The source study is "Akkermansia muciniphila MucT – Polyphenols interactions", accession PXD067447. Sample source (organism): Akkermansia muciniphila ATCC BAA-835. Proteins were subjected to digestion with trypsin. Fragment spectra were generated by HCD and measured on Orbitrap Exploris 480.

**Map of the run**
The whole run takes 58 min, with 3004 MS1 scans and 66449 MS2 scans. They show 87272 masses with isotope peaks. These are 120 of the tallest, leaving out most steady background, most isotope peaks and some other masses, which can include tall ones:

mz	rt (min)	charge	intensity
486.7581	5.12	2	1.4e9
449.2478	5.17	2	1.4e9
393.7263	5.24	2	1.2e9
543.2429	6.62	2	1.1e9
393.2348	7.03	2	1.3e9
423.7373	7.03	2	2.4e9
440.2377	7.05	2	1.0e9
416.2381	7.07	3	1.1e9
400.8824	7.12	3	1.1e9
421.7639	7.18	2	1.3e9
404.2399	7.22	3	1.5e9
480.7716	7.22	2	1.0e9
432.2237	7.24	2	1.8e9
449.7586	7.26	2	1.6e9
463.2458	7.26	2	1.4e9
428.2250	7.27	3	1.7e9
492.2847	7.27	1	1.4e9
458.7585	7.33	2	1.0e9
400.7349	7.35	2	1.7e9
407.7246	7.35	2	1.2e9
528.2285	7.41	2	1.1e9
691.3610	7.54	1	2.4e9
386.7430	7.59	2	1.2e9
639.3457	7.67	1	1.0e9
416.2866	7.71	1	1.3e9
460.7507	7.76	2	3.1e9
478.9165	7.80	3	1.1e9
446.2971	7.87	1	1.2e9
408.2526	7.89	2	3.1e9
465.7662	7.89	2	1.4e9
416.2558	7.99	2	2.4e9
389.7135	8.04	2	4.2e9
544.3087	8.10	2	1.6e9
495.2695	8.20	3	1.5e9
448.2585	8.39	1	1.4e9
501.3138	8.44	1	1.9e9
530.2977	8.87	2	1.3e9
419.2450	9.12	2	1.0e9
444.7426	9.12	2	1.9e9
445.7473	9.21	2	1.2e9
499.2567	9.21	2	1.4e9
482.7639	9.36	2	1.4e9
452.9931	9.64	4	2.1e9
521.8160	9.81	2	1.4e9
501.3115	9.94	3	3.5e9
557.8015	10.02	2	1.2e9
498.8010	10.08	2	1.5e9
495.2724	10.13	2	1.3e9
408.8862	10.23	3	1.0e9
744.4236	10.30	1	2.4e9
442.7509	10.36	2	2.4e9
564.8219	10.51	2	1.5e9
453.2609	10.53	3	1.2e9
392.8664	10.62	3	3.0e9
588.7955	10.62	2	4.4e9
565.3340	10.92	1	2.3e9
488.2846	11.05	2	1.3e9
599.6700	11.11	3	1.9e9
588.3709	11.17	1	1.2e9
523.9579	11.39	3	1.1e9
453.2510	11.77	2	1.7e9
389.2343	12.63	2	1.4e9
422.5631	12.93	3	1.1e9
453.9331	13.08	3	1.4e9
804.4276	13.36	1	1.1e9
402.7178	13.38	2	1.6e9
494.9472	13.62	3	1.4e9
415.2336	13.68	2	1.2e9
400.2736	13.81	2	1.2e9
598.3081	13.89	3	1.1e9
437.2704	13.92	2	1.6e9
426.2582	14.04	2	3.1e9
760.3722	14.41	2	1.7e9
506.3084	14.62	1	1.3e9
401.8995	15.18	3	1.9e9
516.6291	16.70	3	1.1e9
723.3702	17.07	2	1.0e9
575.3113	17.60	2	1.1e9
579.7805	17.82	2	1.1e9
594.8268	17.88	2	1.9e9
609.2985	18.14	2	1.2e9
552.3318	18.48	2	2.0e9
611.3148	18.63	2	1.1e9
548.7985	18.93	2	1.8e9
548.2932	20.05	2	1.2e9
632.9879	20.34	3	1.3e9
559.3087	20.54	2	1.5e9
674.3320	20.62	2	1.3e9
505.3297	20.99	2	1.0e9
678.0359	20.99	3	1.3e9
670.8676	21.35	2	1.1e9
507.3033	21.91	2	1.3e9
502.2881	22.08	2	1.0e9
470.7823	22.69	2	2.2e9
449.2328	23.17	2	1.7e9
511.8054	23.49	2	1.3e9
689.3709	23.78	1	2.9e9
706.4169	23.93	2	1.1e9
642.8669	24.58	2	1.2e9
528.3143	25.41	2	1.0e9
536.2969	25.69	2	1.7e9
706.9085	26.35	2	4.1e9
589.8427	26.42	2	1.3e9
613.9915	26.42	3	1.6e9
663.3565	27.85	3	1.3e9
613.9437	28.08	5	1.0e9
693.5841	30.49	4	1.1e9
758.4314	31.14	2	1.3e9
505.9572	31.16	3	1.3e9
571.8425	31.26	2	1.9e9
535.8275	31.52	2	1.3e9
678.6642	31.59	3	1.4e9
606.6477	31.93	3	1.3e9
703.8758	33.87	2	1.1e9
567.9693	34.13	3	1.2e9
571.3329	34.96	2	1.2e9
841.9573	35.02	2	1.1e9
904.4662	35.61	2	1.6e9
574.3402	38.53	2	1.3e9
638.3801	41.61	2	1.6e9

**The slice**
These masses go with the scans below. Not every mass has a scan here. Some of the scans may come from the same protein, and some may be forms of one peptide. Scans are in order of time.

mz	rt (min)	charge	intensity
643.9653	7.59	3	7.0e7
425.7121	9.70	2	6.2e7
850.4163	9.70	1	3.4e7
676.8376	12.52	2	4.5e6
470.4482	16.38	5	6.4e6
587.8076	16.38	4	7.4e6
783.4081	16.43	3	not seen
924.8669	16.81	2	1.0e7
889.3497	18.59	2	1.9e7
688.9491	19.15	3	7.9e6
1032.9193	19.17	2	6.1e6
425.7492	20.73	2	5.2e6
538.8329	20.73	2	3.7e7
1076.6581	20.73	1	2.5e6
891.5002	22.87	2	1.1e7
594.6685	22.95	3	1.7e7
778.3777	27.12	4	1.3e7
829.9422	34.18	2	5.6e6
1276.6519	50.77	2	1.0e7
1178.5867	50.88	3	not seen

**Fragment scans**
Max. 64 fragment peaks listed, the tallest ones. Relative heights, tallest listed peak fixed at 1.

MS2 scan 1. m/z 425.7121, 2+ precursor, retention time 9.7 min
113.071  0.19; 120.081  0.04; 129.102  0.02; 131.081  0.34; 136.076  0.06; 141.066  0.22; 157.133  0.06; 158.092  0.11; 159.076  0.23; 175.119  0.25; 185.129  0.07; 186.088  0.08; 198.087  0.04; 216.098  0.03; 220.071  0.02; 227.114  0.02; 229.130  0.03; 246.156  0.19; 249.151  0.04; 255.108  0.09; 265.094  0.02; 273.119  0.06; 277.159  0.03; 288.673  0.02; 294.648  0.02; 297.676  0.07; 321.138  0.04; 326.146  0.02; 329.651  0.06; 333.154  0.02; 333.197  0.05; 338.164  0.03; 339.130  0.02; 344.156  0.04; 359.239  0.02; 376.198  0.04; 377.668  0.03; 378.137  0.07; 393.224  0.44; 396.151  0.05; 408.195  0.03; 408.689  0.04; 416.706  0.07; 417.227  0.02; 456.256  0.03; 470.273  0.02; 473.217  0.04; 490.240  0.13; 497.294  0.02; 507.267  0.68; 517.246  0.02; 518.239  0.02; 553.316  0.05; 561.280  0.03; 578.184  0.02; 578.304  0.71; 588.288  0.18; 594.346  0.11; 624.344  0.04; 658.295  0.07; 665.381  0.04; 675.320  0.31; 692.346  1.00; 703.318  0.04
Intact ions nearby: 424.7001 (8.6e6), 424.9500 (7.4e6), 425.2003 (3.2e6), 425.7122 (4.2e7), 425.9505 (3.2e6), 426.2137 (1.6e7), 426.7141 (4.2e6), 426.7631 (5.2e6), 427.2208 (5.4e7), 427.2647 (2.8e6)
Call: GTNANFAR
Reliability: almost certain, 99%
Matched peaks:
- 120.081: imm(F)
- 131.081: a2+
- 141.066: b2-H2O+
- 158.092: y1-NH3+
- 159.076: b2+
- 175.119: y1+
- 186.088: NA internal
- 198.087: TN-H2O internal
- 216.098: TN internal
- 229.130: y2-NH3+
- 246.156: y2+
- 255.108: b3-H2O+
- 273.119: b3+
- 326.146: b4-H2O+
- 333.154: ANF internal
- 338.164: y6-NH3++
- 344.156: b4+
- 376.198: y3-NH3+
- 393.224: y3+
- 416.706: prec-H2O++
- 490.240: y4-NH3+
- 507.267: y4+
- 561.280: y5-NH3+
- 578.304: y5+
- 658.295: b7-H2O+
- 675.320: y6-NH3+
- 692.346: y6+

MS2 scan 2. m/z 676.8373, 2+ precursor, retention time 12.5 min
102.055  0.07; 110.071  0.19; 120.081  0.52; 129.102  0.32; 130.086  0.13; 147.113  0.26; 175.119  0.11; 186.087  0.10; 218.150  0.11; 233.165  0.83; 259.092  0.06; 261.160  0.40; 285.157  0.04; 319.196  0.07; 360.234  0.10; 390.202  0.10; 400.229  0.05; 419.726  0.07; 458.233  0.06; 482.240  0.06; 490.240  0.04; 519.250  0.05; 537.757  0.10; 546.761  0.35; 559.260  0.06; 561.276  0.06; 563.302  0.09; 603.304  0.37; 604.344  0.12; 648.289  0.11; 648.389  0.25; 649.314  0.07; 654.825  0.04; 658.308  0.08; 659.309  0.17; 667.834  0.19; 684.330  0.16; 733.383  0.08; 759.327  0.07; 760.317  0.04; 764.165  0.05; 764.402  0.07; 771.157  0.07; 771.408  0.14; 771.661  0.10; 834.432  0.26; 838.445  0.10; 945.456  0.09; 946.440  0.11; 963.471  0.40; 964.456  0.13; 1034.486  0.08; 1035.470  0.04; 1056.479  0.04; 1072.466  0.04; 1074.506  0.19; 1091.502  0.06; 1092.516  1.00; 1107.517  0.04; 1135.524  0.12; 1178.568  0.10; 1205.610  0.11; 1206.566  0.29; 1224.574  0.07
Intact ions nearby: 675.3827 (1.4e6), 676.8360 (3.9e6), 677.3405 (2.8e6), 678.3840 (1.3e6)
Call: FLEETERETAK
Reliability: almost certain, 99%
Matched peaks:
- 102.055: imm(E)
- 120.081: imm(F)
- 129.102: y1-H2O+
- 130.086: y1-NH3+
- 147.113: y1+
- 218.150: y2+
- 233.165: a2+
- 259.092: EE internal
- 261.160: b2+
- 319.196: y3+
- 390.202: b3+
- 458.233: RETA internal
- 482.240: y8++
- 519.250: b4+
- 537.757: y9-H2O++
- 546.761: y9++
- 559.260: b9-H2O++
- 603.304: y10++
- 604.344: y5+
- 667.834: prec-H2O++
- 733.383: y6+
- 834.432: y7+
- 945.456: y8-H2O+
- 946.440: y8-NH3+
- 963.471: y8+
- 1034.486: b8+
- 1074.506: y9-H2O+
- 1092.516: y9+
- 1135.524: b9+
- 1178.568: a10+
- 1205.610: y10+
- 1206.566: b10+

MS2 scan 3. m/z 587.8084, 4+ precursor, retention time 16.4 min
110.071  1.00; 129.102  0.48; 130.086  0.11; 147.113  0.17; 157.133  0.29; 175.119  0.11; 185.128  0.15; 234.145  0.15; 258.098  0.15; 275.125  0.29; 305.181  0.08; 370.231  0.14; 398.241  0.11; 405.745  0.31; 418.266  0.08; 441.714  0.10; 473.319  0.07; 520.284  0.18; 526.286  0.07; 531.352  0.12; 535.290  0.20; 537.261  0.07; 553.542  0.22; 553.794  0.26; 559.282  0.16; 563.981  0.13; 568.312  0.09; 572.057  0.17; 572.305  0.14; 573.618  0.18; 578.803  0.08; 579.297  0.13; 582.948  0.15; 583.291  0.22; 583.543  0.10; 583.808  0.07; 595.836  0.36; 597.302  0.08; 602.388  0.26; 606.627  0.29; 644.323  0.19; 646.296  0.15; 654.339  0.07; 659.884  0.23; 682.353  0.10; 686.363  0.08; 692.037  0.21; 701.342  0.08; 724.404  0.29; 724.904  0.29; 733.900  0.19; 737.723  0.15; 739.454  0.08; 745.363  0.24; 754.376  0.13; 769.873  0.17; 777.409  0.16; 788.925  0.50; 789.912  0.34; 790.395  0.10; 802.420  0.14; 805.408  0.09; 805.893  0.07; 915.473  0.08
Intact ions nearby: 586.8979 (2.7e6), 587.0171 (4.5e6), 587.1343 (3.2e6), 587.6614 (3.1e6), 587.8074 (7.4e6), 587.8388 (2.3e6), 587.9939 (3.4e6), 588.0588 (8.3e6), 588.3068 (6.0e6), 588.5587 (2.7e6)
Call: HHLEEVHGGKEGLDAHALLASK
Reliability: almost certain, 99%
Matched peaks:
- 110.071: imm(H)
- 129.102: y1-H2O+
- 130.086: y1-NH3+
- 147.113: y1+
- 157.133: AL-CO internal
- 185.128: AL internal
- 234.145: y2+
- 275.125: b2+
- 305.181: y3+
- 405.745: y8++
- 418.266: y4+
- 441.714: b7++
- 531.352: y5+
- 535.290: y16+++
- 537.261: b15+++
- 553.542: y21++++
- 553.794: y21++++ iso1
- 568.312: y17+++
- 582.948: b16+++
- 602.388: y6+
- 606.627: b17+++
- 644.323: b18+++
- 646.296: b5+
- 654.339: y19+++
- 692.037: y20+++
- 733.900: y15++
- 737.723: y21+++
- 745.363: b6+
- 769.873: b14++

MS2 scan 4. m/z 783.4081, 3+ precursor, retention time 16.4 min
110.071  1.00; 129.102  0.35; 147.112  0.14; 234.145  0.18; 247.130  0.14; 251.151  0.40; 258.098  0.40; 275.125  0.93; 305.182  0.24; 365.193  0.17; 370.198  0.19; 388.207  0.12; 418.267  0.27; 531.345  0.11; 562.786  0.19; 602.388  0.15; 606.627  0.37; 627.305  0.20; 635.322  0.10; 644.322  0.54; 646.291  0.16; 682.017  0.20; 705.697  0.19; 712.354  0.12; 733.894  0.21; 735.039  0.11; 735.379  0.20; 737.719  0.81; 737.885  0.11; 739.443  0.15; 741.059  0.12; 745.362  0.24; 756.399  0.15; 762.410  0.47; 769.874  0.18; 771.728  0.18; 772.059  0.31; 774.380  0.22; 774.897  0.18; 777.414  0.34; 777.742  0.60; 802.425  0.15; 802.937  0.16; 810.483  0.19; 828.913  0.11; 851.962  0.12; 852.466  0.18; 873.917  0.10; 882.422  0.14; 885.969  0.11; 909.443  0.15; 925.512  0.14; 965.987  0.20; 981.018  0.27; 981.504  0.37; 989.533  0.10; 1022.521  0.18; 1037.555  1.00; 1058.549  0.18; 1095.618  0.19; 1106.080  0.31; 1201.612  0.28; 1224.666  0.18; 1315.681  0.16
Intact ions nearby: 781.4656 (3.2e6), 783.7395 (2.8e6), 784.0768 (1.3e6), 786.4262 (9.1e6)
The same neutral mass as scan 3, at another charge and at about the same time. Shared peaks include that scan's y1+, y2+, y3+, y4+, y5+, y6+, y15++ and y21+++.
Call: HHLEEVHGGKEGLDAHALLASK
Reliability: almost certain, 99%
Matched peaks:
- 110.071: imm(H)
- 129.102: y1-H2O+
- 147.112: y1+
- 234.145: y2+
- 247.130: a2+
- 251.151: HL internal
- 275.125: b2+
- 305.182: y3+
- 370.198: b3-H2O+
- 388.207: b3+
- 418.267: y4+
- 531.345: y5+
- 562.786: b10++
- 602.388: y6+
- 627.305: b11++
- 646.291: b5+
- 712.354: b13++
- 733.894: y15++
- 737.719: y21+++
- 739.443: y7+
- 745.362: b6+
- 769.874: b14++
- 777.414: prec-H2O+++
- 777.742: prec-NH3+++
- 802.425: y16++
- 810.483: y8+
- 851.962: y17++
- 852.466: y17++ iso1
- 873.917: b16++
- 882.422: b7+
- 909.443: b17++
- 925.512: y9+
- 965.987: b18++
- 981.018: y19++
- 1022.521: b19++
- 1037.555: y20++
- 1095.618: y11+
- 1106.080: y21++
- 1224.666: y12+

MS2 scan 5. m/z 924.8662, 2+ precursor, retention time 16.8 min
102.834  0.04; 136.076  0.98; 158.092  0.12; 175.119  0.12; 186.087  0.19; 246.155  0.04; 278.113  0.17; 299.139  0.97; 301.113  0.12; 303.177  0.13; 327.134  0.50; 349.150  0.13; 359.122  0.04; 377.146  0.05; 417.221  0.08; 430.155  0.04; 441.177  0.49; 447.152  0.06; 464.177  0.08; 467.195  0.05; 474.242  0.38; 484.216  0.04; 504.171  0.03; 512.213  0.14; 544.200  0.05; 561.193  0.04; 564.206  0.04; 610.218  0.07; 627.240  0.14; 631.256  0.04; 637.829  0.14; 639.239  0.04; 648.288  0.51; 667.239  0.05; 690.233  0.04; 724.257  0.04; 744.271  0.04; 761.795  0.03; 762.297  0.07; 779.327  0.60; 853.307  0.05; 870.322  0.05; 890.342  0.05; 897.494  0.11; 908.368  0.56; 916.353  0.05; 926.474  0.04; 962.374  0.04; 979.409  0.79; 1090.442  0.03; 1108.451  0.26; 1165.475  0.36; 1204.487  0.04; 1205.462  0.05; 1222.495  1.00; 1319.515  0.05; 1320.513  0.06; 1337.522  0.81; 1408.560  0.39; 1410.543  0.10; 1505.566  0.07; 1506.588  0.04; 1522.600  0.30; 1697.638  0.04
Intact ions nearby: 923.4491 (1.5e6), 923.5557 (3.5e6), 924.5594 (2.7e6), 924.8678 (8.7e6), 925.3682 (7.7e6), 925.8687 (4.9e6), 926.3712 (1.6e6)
Call: YYNADGGEAEMC[Propionamide]GNGAR
Reliability: highly likely, 90%
Matched peaks:
- 136.076: imm(Y)
- 158.092: y1-NH3+
- 175.119: y1+
- 186.087: NA internal
- 246.155: y2+
- 278.113: YN internal
- 299.139: a2+
- 301.113: NAD internal
- 303.177: y3+
- 327.134: b2+
- 349.150: YNA internal
- 359.122: DGGE internal
- 417.221: y4+
- 441.177: b3+
- 464.177: YNAD internal
- 474.242: y5+
- 484.216: a4+
- 512.213: b4+
- 610.218: b5-NH3+
- 627.240: b5+
- 631.256: y6-NH3+
- 648.288: y6+
- 667.239: b6-NH3+
- 724.257: b7-NH3+
- 762.297: y7-NH3+
- 779.327: y7+
- 853.307: b8-NH3+
- 870.322: b8+
- 908.368: y8+
- 916.353: prec-NH3++
- 962.374: y9-NH3+
- 979.409: y9+
- 1090.442: y10-H2O+
- 1108.451: y10+
- 1165.475: y11+
- 1204.487: y12-H2O+
- 1205.462: y12-NH3+
- 1222.495: y12+
- 1319.515: y13-H2O+
- 1320.513: y13-H2O+ iso1
- 1337.522: y13+
- 1408.560: y14+
- 1505.566: y15-NH3+
- 1522.600: y15+

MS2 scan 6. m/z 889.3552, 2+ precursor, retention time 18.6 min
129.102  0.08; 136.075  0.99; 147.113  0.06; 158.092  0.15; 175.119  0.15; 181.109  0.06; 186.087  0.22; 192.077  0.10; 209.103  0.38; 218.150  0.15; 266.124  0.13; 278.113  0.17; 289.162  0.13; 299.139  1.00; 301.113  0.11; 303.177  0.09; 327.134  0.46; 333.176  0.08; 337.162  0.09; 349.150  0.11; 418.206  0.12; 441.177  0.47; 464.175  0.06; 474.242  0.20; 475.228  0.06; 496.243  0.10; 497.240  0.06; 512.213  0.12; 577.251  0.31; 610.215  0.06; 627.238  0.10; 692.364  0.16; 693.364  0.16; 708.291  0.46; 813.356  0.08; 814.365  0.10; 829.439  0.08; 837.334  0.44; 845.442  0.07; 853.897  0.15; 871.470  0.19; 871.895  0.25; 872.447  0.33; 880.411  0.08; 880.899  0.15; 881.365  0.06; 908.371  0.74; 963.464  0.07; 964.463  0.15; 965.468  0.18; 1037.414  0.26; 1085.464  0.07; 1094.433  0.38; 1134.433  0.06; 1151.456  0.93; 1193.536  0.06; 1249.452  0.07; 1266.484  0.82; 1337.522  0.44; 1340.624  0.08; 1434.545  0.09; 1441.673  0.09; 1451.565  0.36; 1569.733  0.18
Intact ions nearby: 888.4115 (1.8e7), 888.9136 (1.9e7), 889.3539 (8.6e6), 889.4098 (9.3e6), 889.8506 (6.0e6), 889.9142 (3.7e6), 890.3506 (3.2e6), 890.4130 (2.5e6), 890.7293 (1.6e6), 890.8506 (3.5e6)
Against scan 5, the neutral mass is about 71.02 Da lighter. Shared peaks include scan 5's b2+, b3+, b4+, b5+, y1+, y3+ and y5+. Moved by the same mass: scan 5's y7+ to 708.291, y8+ to 837.334, y9+ to 908.371, y10+ to 1037.414, y11+ to 1094.433.
Call: YYNADGGEAEMCGNGAR
Reliability: highly likely, 90%
Matched peaks:
- 136.075: imm(Y)
- 158.092: y1-NH3+
- 175.119: y1+
- 186.087: NA internal
- 278.113: YN internal
- 299.139: a2+
- 301.113: NAD internal
- 303.177: y3+
- 327.134: b2+
- 349.150: YNA internal
- 441.177: b3+
- 464.175: YNAD internal
- 474.242: y5+
- 512.213: b4+
- 577.251: y6+
- 610.215: b5-NH3+
- 627.238: b5+
- 708.291: y7+
- 837.334: y8+
- 908.371: y9+
- 1037.414: y10+
- 1094.433: y11+
- 1134.433: y12-NH3+
- 1151.456: y12+
- 1249.452: y13-NH3+
- 1266.484: y13+
- 1337.522: y14+
- 1434.545: y15-NH3+
- 1451.565: y15+

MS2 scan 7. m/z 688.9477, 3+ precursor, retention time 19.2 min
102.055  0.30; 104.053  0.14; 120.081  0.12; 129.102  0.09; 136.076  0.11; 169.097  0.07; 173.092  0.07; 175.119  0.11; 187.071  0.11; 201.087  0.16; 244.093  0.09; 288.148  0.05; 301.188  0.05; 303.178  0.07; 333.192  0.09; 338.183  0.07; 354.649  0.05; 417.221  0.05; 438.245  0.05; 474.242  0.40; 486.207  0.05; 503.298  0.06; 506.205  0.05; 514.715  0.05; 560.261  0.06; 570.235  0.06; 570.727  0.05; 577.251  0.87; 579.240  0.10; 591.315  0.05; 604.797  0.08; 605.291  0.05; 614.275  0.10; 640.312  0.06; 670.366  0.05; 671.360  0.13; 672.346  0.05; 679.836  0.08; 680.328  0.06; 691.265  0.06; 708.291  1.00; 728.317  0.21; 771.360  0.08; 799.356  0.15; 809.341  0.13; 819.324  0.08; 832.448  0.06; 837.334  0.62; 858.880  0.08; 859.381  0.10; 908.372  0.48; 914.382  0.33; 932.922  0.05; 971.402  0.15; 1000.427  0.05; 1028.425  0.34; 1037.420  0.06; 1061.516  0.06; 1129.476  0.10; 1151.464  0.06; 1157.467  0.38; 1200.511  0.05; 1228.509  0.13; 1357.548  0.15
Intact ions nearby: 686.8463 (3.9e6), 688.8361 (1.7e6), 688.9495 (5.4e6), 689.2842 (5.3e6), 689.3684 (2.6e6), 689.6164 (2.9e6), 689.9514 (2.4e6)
Relative to scan 6, this peptide measures about 287.13 Da heavier. Recurring here: that scan's y3+, y5+, y6+, y7+, y8+, y9+, y10+ and y12+. Shifted by that mass: that scan's b3+ to 728.317 (b5+ here), b4+ to 799.356 (b6+ here), b5+ to 914.382 (b7+ here).
Call: MRYYNADGGEAEMCGNGAR
Reliability: almost certain, 99%
Matched peaks:
- 102.055: imm(E)
- 104.053: imm(M)
- 136.076: imm(Y)
- 173.092: EA-CO internal
- 175.119: y1+
- 187.071: AD internal
- 201.087: EA internal
- 244.093: ADG internal
- 288.148: b2+
- 303.178: y3+
- 354.649: y7++
- 417.221: y4+
- 474.242: y5+
- 486.207: b8++
- 506.205: b9-NH3++
- 514.715: b9++
- 570.235: b10-H2O++
- 570.727: b10-NH3++
- 577.251: y6+
- 579.240: b10++
- 614.275: b4+
- 691.265: y7-NH3+
- 708.291: y7+
- 728.317: b5+
- 771.360: a6+
- 799.356: b6+
- 819.324: y8-H2O+
- 837.334: y8+
- 908.372: y9+
- 914.382: b7+
- 971.402: b8+
- 1000.427: a9+
- 1028.425: b9+
- 1037.420: y10+
- 1129.476: a10+
- 1151.464: y12+
- 1157.467: b10+
- 1200.511: a11+
- 1228.509: b11+
- 1357.548: b12+

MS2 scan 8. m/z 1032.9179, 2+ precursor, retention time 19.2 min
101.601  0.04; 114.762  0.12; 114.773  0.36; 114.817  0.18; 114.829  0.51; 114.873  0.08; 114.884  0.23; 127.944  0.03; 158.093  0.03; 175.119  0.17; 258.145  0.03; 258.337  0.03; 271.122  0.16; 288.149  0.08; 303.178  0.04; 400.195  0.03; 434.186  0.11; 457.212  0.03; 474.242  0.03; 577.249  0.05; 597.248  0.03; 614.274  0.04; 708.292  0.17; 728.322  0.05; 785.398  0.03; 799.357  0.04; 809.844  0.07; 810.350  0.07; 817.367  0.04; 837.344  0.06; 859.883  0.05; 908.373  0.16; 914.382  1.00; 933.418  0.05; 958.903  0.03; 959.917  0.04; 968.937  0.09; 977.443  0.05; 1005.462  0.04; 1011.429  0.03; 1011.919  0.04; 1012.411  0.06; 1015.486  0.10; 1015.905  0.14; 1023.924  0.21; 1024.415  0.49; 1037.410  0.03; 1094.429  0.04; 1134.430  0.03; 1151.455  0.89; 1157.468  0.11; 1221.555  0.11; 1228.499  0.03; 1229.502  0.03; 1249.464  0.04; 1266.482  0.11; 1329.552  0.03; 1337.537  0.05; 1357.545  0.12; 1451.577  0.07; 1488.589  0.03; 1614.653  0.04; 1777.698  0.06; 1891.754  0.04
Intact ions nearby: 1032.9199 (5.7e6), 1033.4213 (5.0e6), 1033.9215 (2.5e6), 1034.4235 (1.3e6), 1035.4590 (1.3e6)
The same neutral mass as scan 7, in a different charge state and at about the same time. The peaks in common include scan 7's y3+, y5+, y6+, y7+, y8+, y9+, y10+ and y12+.
Call: MRYYNADGGEAEMCGNGAR
Reliability: almost certain, 99%
Matched peaks:
- 158.093: y1-NH3+
- 175.119: y1+
- 271.122: b2-NH3+
- 288.149: b2+
- 303.178: y3+
- 400.195: y4-NH3+
- 434.186: b3-NH3+
- 457.212: y5-NH3+
- 474.242: y5+
- 577.249: y6+
- 597.248: b4-NH3+
- 614.274: b4+
- 708.292: y7+
- 728.322: b5+
- 799.357: b6+
- 837.344: y8+
- 908.373: y9+
- 914.382: b7+
- 1023.924: prec-H2O++
- 1024.415: prec-NH3++
- 1037.410: y10+
- 1094.429: y11+
- 1134.430: y12-NH3+
- 1151.455: y12+
- 1157.468: b10+
- 1228.499: b11+
- 1229.502: b11+ iso1
- 1249.464: y13-NH3+
- 1266.482: y13+
- 1329.552: a12+
- 1337.537: y14+
- 1357.545: b12+
- 1451.577: y15+
- 1488.589: b13+
- 1777.698: y17+

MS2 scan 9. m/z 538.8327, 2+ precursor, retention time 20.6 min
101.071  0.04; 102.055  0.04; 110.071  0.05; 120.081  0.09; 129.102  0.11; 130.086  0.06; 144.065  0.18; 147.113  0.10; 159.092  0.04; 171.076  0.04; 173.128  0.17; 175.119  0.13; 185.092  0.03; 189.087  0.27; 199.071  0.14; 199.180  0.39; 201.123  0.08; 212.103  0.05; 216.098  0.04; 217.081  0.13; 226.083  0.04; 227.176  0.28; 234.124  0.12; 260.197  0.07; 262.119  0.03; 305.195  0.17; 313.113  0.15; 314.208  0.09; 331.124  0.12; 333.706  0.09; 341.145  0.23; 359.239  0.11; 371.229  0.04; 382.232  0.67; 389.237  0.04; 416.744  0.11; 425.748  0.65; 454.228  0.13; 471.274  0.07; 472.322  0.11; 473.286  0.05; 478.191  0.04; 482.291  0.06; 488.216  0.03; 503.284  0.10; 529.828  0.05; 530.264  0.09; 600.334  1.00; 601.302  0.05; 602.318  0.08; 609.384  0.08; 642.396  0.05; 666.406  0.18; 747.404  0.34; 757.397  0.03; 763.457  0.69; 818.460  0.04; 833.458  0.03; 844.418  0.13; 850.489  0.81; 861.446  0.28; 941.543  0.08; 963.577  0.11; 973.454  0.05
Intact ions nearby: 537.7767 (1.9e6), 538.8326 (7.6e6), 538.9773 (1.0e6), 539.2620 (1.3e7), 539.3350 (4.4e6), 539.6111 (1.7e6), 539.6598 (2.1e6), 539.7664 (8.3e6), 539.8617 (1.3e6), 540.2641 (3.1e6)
Call: ILSPGHIAIR
Reliability: almost certain, 99%
Matched peaks:
- 110.071: imm(H)
- 173.128: LS-CO internal
- 175.119: y1+
- 185.092: SP internal
- 199.180: a2+
- 201.123: LS internal
- 227.176: b2+
- 305.195: y5++
- 314.208: b3+
- 333.706: y6++
- 359.239: y3+
- 382.232: y7++
- 416.744: y8-H2O++
- 425.748: y8++
- 472.322: y4+
- 473.286: y9-H2O++
- 482.291: y9++
- 529.828: prec-H2O++
- 609.384: y5+
- 666.406: y6+
- 763.457: y7+
- 833.458: y8-NH3+
- 850.489: y8+
- 963.577: y9+
Probable second peptide in the scan: DTNFPNEIK (2+), giving y1+ 147.113, b2+ 217.081, y2+ 260.197, b3+ 331.124, y3+ 389.237, b4+ 478.191, y4+ 503.284, y5+ 600.334, y6+ 747.404, y7+ 861.446

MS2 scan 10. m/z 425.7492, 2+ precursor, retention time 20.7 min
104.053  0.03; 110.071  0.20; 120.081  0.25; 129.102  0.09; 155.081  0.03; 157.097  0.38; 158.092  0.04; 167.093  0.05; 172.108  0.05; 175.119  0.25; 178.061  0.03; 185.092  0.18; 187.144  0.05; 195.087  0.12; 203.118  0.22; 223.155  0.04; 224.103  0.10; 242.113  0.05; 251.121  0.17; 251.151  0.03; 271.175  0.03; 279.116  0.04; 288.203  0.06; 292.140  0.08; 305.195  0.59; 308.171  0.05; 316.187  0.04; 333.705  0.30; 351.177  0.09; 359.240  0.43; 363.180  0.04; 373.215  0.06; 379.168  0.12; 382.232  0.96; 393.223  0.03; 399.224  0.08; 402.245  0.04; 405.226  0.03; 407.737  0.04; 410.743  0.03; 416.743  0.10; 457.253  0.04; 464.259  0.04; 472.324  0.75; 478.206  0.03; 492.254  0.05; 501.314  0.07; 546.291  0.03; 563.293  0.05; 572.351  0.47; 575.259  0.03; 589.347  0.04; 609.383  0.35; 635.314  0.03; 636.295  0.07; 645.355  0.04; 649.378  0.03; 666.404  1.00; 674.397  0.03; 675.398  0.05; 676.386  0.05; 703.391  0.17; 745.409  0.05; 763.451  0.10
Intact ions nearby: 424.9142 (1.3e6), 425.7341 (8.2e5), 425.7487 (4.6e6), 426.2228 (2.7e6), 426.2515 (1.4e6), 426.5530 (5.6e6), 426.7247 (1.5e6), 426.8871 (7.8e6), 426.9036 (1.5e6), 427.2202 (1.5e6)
Compared with scan 9, the neutral mass is about 226.17 Da lighter. The two peak together, so the shorter may have broken off the longer in the ion source. The peaks in common include that scan's y3+, y4+, y5+, y5++, y6+, y6++, y7+ and y7++.
Call: SPGHIAIR
Reliability: almost certain, 99%
Matched peaks:
- 110.071: imm(H)
- 155.081: PG internal
- 157.097: a2+
- 158.092: y1-NH3+
- 167.093: GH-CO internal
- 175.119: y1+
- 185.092: b2+
- 195.087: GH internal
- 223.155: HI-CO internal
- 224.103: b3-H2O+
- 242.113: b3+
- 251.151: HI internal
- 271.175: y2-NH3+
- 288.203: y2+
- 292.140: PGH internal
- 305.195: y5++
- 308.171: GHI internal
- 333.705: y6++
- 351.177: a4+
- 359.240: y3+
- 379.168: b4+
- 382.232: y7++
- 405.226: PGHI internal
- 416.743: prec-H2O++
- 464.259: a5+
- 472.324: y4+
- 492.254: b5+
- 563.293: b6+
- 589.347: PGHIAI internal
- 609.383: y5+
- 649.378: y6-NH3+
- 666.404: y6+
- 763.451: y7+

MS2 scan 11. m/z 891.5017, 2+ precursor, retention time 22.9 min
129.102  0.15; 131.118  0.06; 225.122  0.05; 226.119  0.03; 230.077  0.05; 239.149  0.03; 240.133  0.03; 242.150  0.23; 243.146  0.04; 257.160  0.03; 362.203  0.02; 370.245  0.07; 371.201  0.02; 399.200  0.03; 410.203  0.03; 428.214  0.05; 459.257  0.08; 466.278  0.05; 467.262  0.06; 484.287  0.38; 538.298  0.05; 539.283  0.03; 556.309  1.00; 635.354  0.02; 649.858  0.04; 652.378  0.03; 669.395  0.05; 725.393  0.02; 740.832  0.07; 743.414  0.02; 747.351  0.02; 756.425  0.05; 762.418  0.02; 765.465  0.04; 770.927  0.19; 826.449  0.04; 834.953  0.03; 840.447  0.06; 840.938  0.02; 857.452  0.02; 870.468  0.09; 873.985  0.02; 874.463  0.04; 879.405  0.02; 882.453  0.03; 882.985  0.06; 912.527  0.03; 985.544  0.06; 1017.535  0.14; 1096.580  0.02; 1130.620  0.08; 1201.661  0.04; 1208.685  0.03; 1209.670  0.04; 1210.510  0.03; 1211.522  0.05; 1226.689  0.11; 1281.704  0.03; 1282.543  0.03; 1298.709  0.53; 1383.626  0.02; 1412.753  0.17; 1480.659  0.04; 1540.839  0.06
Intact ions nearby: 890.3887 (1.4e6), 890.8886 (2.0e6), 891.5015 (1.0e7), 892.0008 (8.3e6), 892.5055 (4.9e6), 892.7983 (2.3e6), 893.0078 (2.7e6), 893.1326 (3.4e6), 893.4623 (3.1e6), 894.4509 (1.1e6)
Call: IQKNPALFNSLPPSQK
Reliability: almost certain, 99%
Matched peaks:
- 129.102: y1-H2O+
- 225.122: b2-NH3+
- 242.150: b2+
- 243.146: KN internal
- 257.160: y2-H2O+
- 362.203: y3+
- 370.245: b3+
- 371.201: QKN internal
- 410.203: PPSQ internal
- 459.257: y4+
- 466.278: b4-H2O+
- 467.262: b4-NH3+
- 484.287: b4+
- 538.298: y5-H2O+
- 539.283: y5-NH3+
- 556.309: y5+
- 635.354: b6-NH3+
- 649.858: y12++
- 652.378: b6+
- 669.395: y6+
- 756.425: y7+
- 762.418: y14-NH3++
- 765.465: b7+
- 770.927: y14++
- 826.449: y15-NH3++
- 834.953: y15++
- 870.468: y8+
- 882.985: prec-NH3++
- 912.527: b8+
- 1017.535: y9+
- 1096.580: b10-NH3+
- 1130.620: y10+
- 1201.661: y11+
- 1208.685: b11-H2O+
- 1209.670: b11-NH3+
- 1226.689: b11+
- 1298.709: y12+
- 1412.753: y13+
- 1540.839: y14+

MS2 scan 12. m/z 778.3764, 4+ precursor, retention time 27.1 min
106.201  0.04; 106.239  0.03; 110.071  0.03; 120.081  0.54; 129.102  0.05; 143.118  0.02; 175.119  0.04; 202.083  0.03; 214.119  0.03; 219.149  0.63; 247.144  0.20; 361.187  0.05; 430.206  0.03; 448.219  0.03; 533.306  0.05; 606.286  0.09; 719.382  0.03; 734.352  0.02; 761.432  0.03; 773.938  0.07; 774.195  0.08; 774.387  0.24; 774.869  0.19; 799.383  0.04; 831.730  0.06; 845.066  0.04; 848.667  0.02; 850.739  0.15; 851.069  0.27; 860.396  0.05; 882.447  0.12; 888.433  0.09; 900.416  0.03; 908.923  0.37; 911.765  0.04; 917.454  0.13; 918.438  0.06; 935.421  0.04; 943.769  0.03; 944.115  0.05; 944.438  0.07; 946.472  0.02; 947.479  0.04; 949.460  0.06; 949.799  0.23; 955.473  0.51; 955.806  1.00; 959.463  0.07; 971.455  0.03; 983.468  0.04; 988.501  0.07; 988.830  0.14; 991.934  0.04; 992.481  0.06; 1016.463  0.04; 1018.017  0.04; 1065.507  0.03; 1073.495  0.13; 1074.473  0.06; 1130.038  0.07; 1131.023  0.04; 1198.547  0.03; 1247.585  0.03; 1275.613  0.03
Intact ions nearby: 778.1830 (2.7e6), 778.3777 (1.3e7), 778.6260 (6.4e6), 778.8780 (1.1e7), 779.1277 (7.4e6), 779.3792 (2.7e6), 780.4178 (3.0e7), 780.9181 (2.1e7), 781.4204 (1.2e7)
Call: FVNSLGPHLNNTPGDGHRAEDWYASSIR
Reliability: almost certain, 99%
Matched peaks:
- 110.071: imm(H)
- 120.081: imm(F)
- 175.119: y1+
- 202.083: NS internal
- 214.119: VN internal
- 219.149: a2+
- 247.144: b2+
- 361.187: b3+
- 430.206: b4-H2O+
- 448.219: b4+
- 533.306: y5+
- 606.286: y16+++
- 774.387: y13++
- 799.383: y21+++
- 831.730: y22+++
- 850.739: y23+++
- 851.069: y23+++ iso1
- 860.396: y15++
- 882.447: y7+
- 888.433: y24+++
- 900.416: y16-NH3++
- 908.923: y16++
- 917.454: y25+++
- 959.463: y17++
- 1016.463: y18++
- 1073.495: y19++
- 1130.038: y20++
- 1198.547: y21++
- 1275.613: y23++

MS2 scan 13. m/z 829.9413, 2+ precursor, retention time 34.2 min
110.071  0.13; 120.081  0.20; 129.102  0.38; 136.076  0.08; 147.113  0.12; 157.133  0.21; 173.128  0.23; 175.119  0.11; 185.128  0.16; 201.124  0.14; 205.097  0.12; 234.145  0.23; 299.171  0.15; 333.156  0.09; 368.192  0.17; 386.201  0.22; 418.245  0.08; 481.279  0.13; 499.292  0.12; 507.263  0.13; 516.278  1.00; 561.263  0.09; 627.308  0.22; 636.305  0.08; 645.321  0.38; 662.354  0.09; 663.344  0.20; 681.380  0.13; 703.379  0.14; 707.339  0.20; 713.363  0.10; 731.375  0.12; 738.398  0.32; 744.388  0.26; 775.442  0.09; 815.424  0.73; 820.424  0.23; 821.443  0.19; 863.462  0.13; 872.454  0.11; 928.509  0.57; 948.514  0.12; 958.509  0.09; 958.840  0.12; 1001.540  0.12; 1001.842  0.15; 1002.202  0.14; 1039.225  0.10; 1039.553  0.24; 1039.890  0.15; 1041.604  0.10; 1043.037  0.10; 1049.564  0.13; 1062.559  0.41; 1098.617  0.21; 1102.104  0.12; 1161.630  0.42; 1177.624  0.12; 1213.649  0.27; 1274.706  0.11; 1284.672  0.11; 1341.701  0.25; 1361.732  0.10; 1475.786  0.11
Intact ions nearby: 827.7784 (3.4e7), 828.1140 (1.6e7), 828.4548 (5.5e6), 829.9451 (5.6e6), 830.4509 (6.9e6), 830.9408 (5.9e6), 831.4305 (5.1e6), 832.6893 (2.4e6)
Call: FGIGADGLIAVEPSQGK
Reliability: almost certain, 99%
Matched peaks:
- 120.081: imm(F)
- 129.102: y1-H2O+
- 147.113: y1+
- 157.133: IA-CO internal
- 185.128: IA internal
- 205.097: b2+
- 299.171: GIGA internal
- 516.278: y5+
- 561.263: b6+
- 627.308: y6-H2O+
- 645.321: y6+
- 662.354: y14-H2O++
- 703.379: a8+
- 713.363: b8-H2O+
- 731.375: b8+
- 744.388: y7+
- 815.424: y8+
- 928.509: y9+
- 1098.617: y11+
- 1213.649: y12+
- 1284.672: y13+
- 1341.701: y14+

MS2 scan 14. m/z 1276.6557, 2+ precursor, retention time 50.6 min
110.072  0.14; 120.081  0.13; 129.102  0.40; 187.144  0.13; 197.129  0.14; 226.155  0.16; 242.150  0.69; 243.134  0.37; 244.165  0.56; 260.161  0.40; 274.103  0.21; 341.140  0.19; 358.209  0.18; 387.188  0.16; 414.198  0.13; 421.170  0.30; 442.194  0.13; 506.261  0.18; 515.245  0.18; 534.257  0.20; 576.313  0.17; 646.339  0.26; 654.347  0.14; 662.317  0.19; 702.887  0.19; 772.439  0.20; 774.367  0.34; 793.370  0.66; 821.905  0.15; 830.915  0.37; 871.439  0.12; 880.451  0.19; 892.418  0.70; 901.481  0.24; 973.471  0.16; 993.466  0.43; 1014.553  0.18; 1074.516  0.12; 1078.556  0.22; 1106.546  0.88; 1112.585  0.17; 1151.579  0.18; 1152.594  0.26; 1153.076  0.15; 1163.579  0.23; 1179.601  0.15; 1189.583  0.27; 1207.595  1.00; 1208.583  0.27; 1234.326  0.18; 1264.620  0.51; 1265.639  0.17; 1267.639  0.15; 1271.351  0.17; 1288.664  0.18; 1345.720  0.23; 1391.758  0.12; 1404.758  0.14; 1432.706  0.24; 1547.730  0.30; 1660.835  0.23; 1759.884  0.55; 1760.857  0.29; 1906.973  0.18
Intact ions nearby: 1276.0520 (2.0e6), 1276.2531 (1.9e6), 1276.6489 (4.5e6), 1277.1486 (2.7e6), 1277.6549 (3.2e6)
Call: TGDRFTDVTLTGPADLVFTGDIQI
Reliability: highly likely, 90%
Matched peaks:
- 120.081: imm(F)
- 242.150: y2-H2O+
- 243.134: y2-NH3+
- 260.161: y2+
- 274.103: b3+
- 387.188: TGDI internal
- 414.198: GDIQ internal
- 421.170: FTGD internal
- 646.339: y6+
- 774.367: b15++
- 821.905: b16-H2O++
- 830.915: b16++
- 871.439: b17-H2O++
- 880.451: b17++
- 892.418: b8+
- 993.466: b9+
- 1078.556: a10+
- 1106.546: b10+
- 1179.601: a11+
- 1189.583: b11-H2O+
- 1207.595: b11+
- 1264.620: b12+
- 1267.639: prec-H2O++
- 1288.664: y12+
- 1345.720: y13+
- 1432.706: b14+
- 1547.730: b15+
- 1660.835: b16+
- 1759.884: b17+
- 1906.973: b18+

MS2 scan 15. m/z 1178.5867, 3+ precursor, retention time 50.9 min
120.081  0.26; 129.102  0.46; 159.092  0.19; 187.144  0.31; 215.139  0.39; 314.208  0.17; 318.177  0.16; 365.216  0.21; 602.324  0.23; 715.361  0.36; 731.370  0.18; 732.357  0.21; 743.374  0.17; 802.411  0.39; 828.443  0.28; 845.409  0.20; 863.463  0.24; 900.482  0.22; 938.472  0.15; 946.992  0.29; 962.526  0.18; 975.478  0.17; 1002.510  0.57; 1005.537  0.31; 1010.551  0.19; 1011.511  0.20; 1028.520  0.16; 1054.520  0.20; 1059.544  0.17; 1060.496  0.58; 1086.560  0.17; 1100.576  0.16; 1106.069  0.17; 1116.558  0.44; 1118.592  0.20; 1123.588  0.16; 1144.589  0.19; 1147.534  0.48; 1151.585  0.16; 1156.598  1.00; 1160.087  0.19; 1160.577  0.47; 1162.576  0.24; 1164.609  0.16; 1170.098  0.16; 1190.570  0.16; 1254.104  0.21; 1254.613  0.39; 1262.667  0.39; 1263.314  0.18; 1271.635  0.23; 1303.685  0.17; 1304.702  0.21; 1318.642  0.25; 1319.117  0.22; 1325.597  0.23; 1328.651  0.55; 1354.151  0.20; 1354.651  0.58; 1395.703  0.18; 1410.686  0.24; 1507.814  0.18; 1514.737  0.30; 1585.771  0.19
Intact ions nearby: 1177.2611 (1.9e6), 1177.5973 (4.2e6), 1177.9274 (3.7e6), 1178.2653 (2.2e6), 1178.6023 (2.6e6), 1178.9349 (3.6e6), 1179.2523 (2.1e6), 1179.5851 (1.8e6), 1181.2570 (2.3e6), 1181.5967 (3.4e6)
Call: TLVESGQIAEGM[Oxidation]SPPAVFLAWGDPS[Dehydrated]AVAEGHLNGK
Reliability: less likely, 15%
Other candidates: TLVESGQIAEGM[Oxidation]SPPAVFLAWGD[Dehydrated]PSAVAEGHLNGK - less likely, 10%; TLVESGQIAEGM[Oxidation]SPPAVFLAWGDPSAVAE[Dehydrated]GHLNGK - less likely, 10%; something else - more likely than not, 65%
The fragments leave the site open.
Matched peaks (best match):
- 120.081: imm(F)
- 129.102: y1-H2O+
- 159.092: imm(W)
- 187.144: a2+
- 215.139: b2+
- 314.208: b3+
- 318.177: y3+
- 365.216: PPAV internal
- 715.361: b7+
- 828.443: b8+
- 1002.510: y20-NH3++
- 1011.511: b10-NH3+
- 1028.520: b10+
- 1059.544: y21++
- 1144.589: y12-NH3+
- 1151.585: y23++

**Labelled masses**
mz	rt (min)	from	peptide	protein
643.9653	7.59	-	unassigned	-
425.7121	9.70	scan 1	GTNANFAR	dapF
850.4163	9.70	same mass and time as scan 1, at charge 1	GTNANFAR	dapF
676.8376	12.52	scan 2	FLEETERETAK	Fucosyltransferase C-terminal domain-containing protein (B2UQ61)
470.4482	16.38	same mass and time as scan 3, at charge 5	HHLEEVHGGKEGLDAHALLASK	Fucosyltransferase C-terminal domain-containing protein (B2UQ61)
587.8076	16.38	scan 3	HHLEEVHGGKEGLDAHALLASK	Fucosyltransferase C-terminal domain-containing protein (B2UQ61)
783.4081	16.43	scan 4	HHLEEVHGGKEGLDAHALLASK	Fucosyltransferase C-terminal domain-containing protein (B2UQ61)
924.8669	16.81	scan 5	YYNADGGEAEMC[Propionamide]GNGAR	dapF
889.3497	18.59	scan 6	YYNADGGEAEMCGNGAR	dapF
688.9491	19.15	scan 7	MRYYNADGGEAEMCGNGAR	dapF
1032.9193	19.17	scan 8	MRYYNADGGEAEMCGNGAR	dapF
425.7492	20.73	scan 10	SPGHIAIR	dapF
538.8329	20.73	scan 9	ILSPGHIAIR	dapF
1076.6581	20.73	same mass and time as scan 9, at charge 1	ILSPGHIAIR	dapF
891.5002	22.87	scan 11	IQKNPALFNSLPPSQK	Uncharacterized protein (A0A2N8ITX9)
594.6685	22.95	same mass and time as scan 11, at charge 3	IQKNPALFNSLPPSQK	Uncharacterized protein (A0A2N8ITX9)
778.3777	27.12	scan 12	FVNSLGPHLNNTPGDGHRAEDWYASSIR	Fucosyltransferase C-terminal domain-containing protein (B2UQ61)
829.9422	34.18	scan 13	FGIGADGLIAVEPSQGK	dapF
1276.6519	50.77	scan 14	TGDRFTDVTLTGPADLVFTGDIQI	dapF
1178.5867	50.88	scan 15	TLVESGQIAEGM[Oxidation]SPPAVFLAWGDPS[Dehydrated]AVAEGHLNGK (only a guess)	a variant or close relative of Uncharacterized protein (A0A2N8ITX9), if the peptide is right

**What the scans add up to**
- Scans 1, 5, 6, 7, 8, 9, 10, 13 and 14: 7 peptides of Diaminopimelate epimerase (dapF, B2ULA2). These scans cover residues 42-58, 64-82, 183-200 and 251-274 of its 274 residues.
- Scans 2, 3, 4 and 12: 3 peptides of Fucosyltransferase C-terminal domain-containing protein (Amuc_0760, B2UQ61). These scans cover residues 104-125, 154-181 and 275-285 of its 332 residues.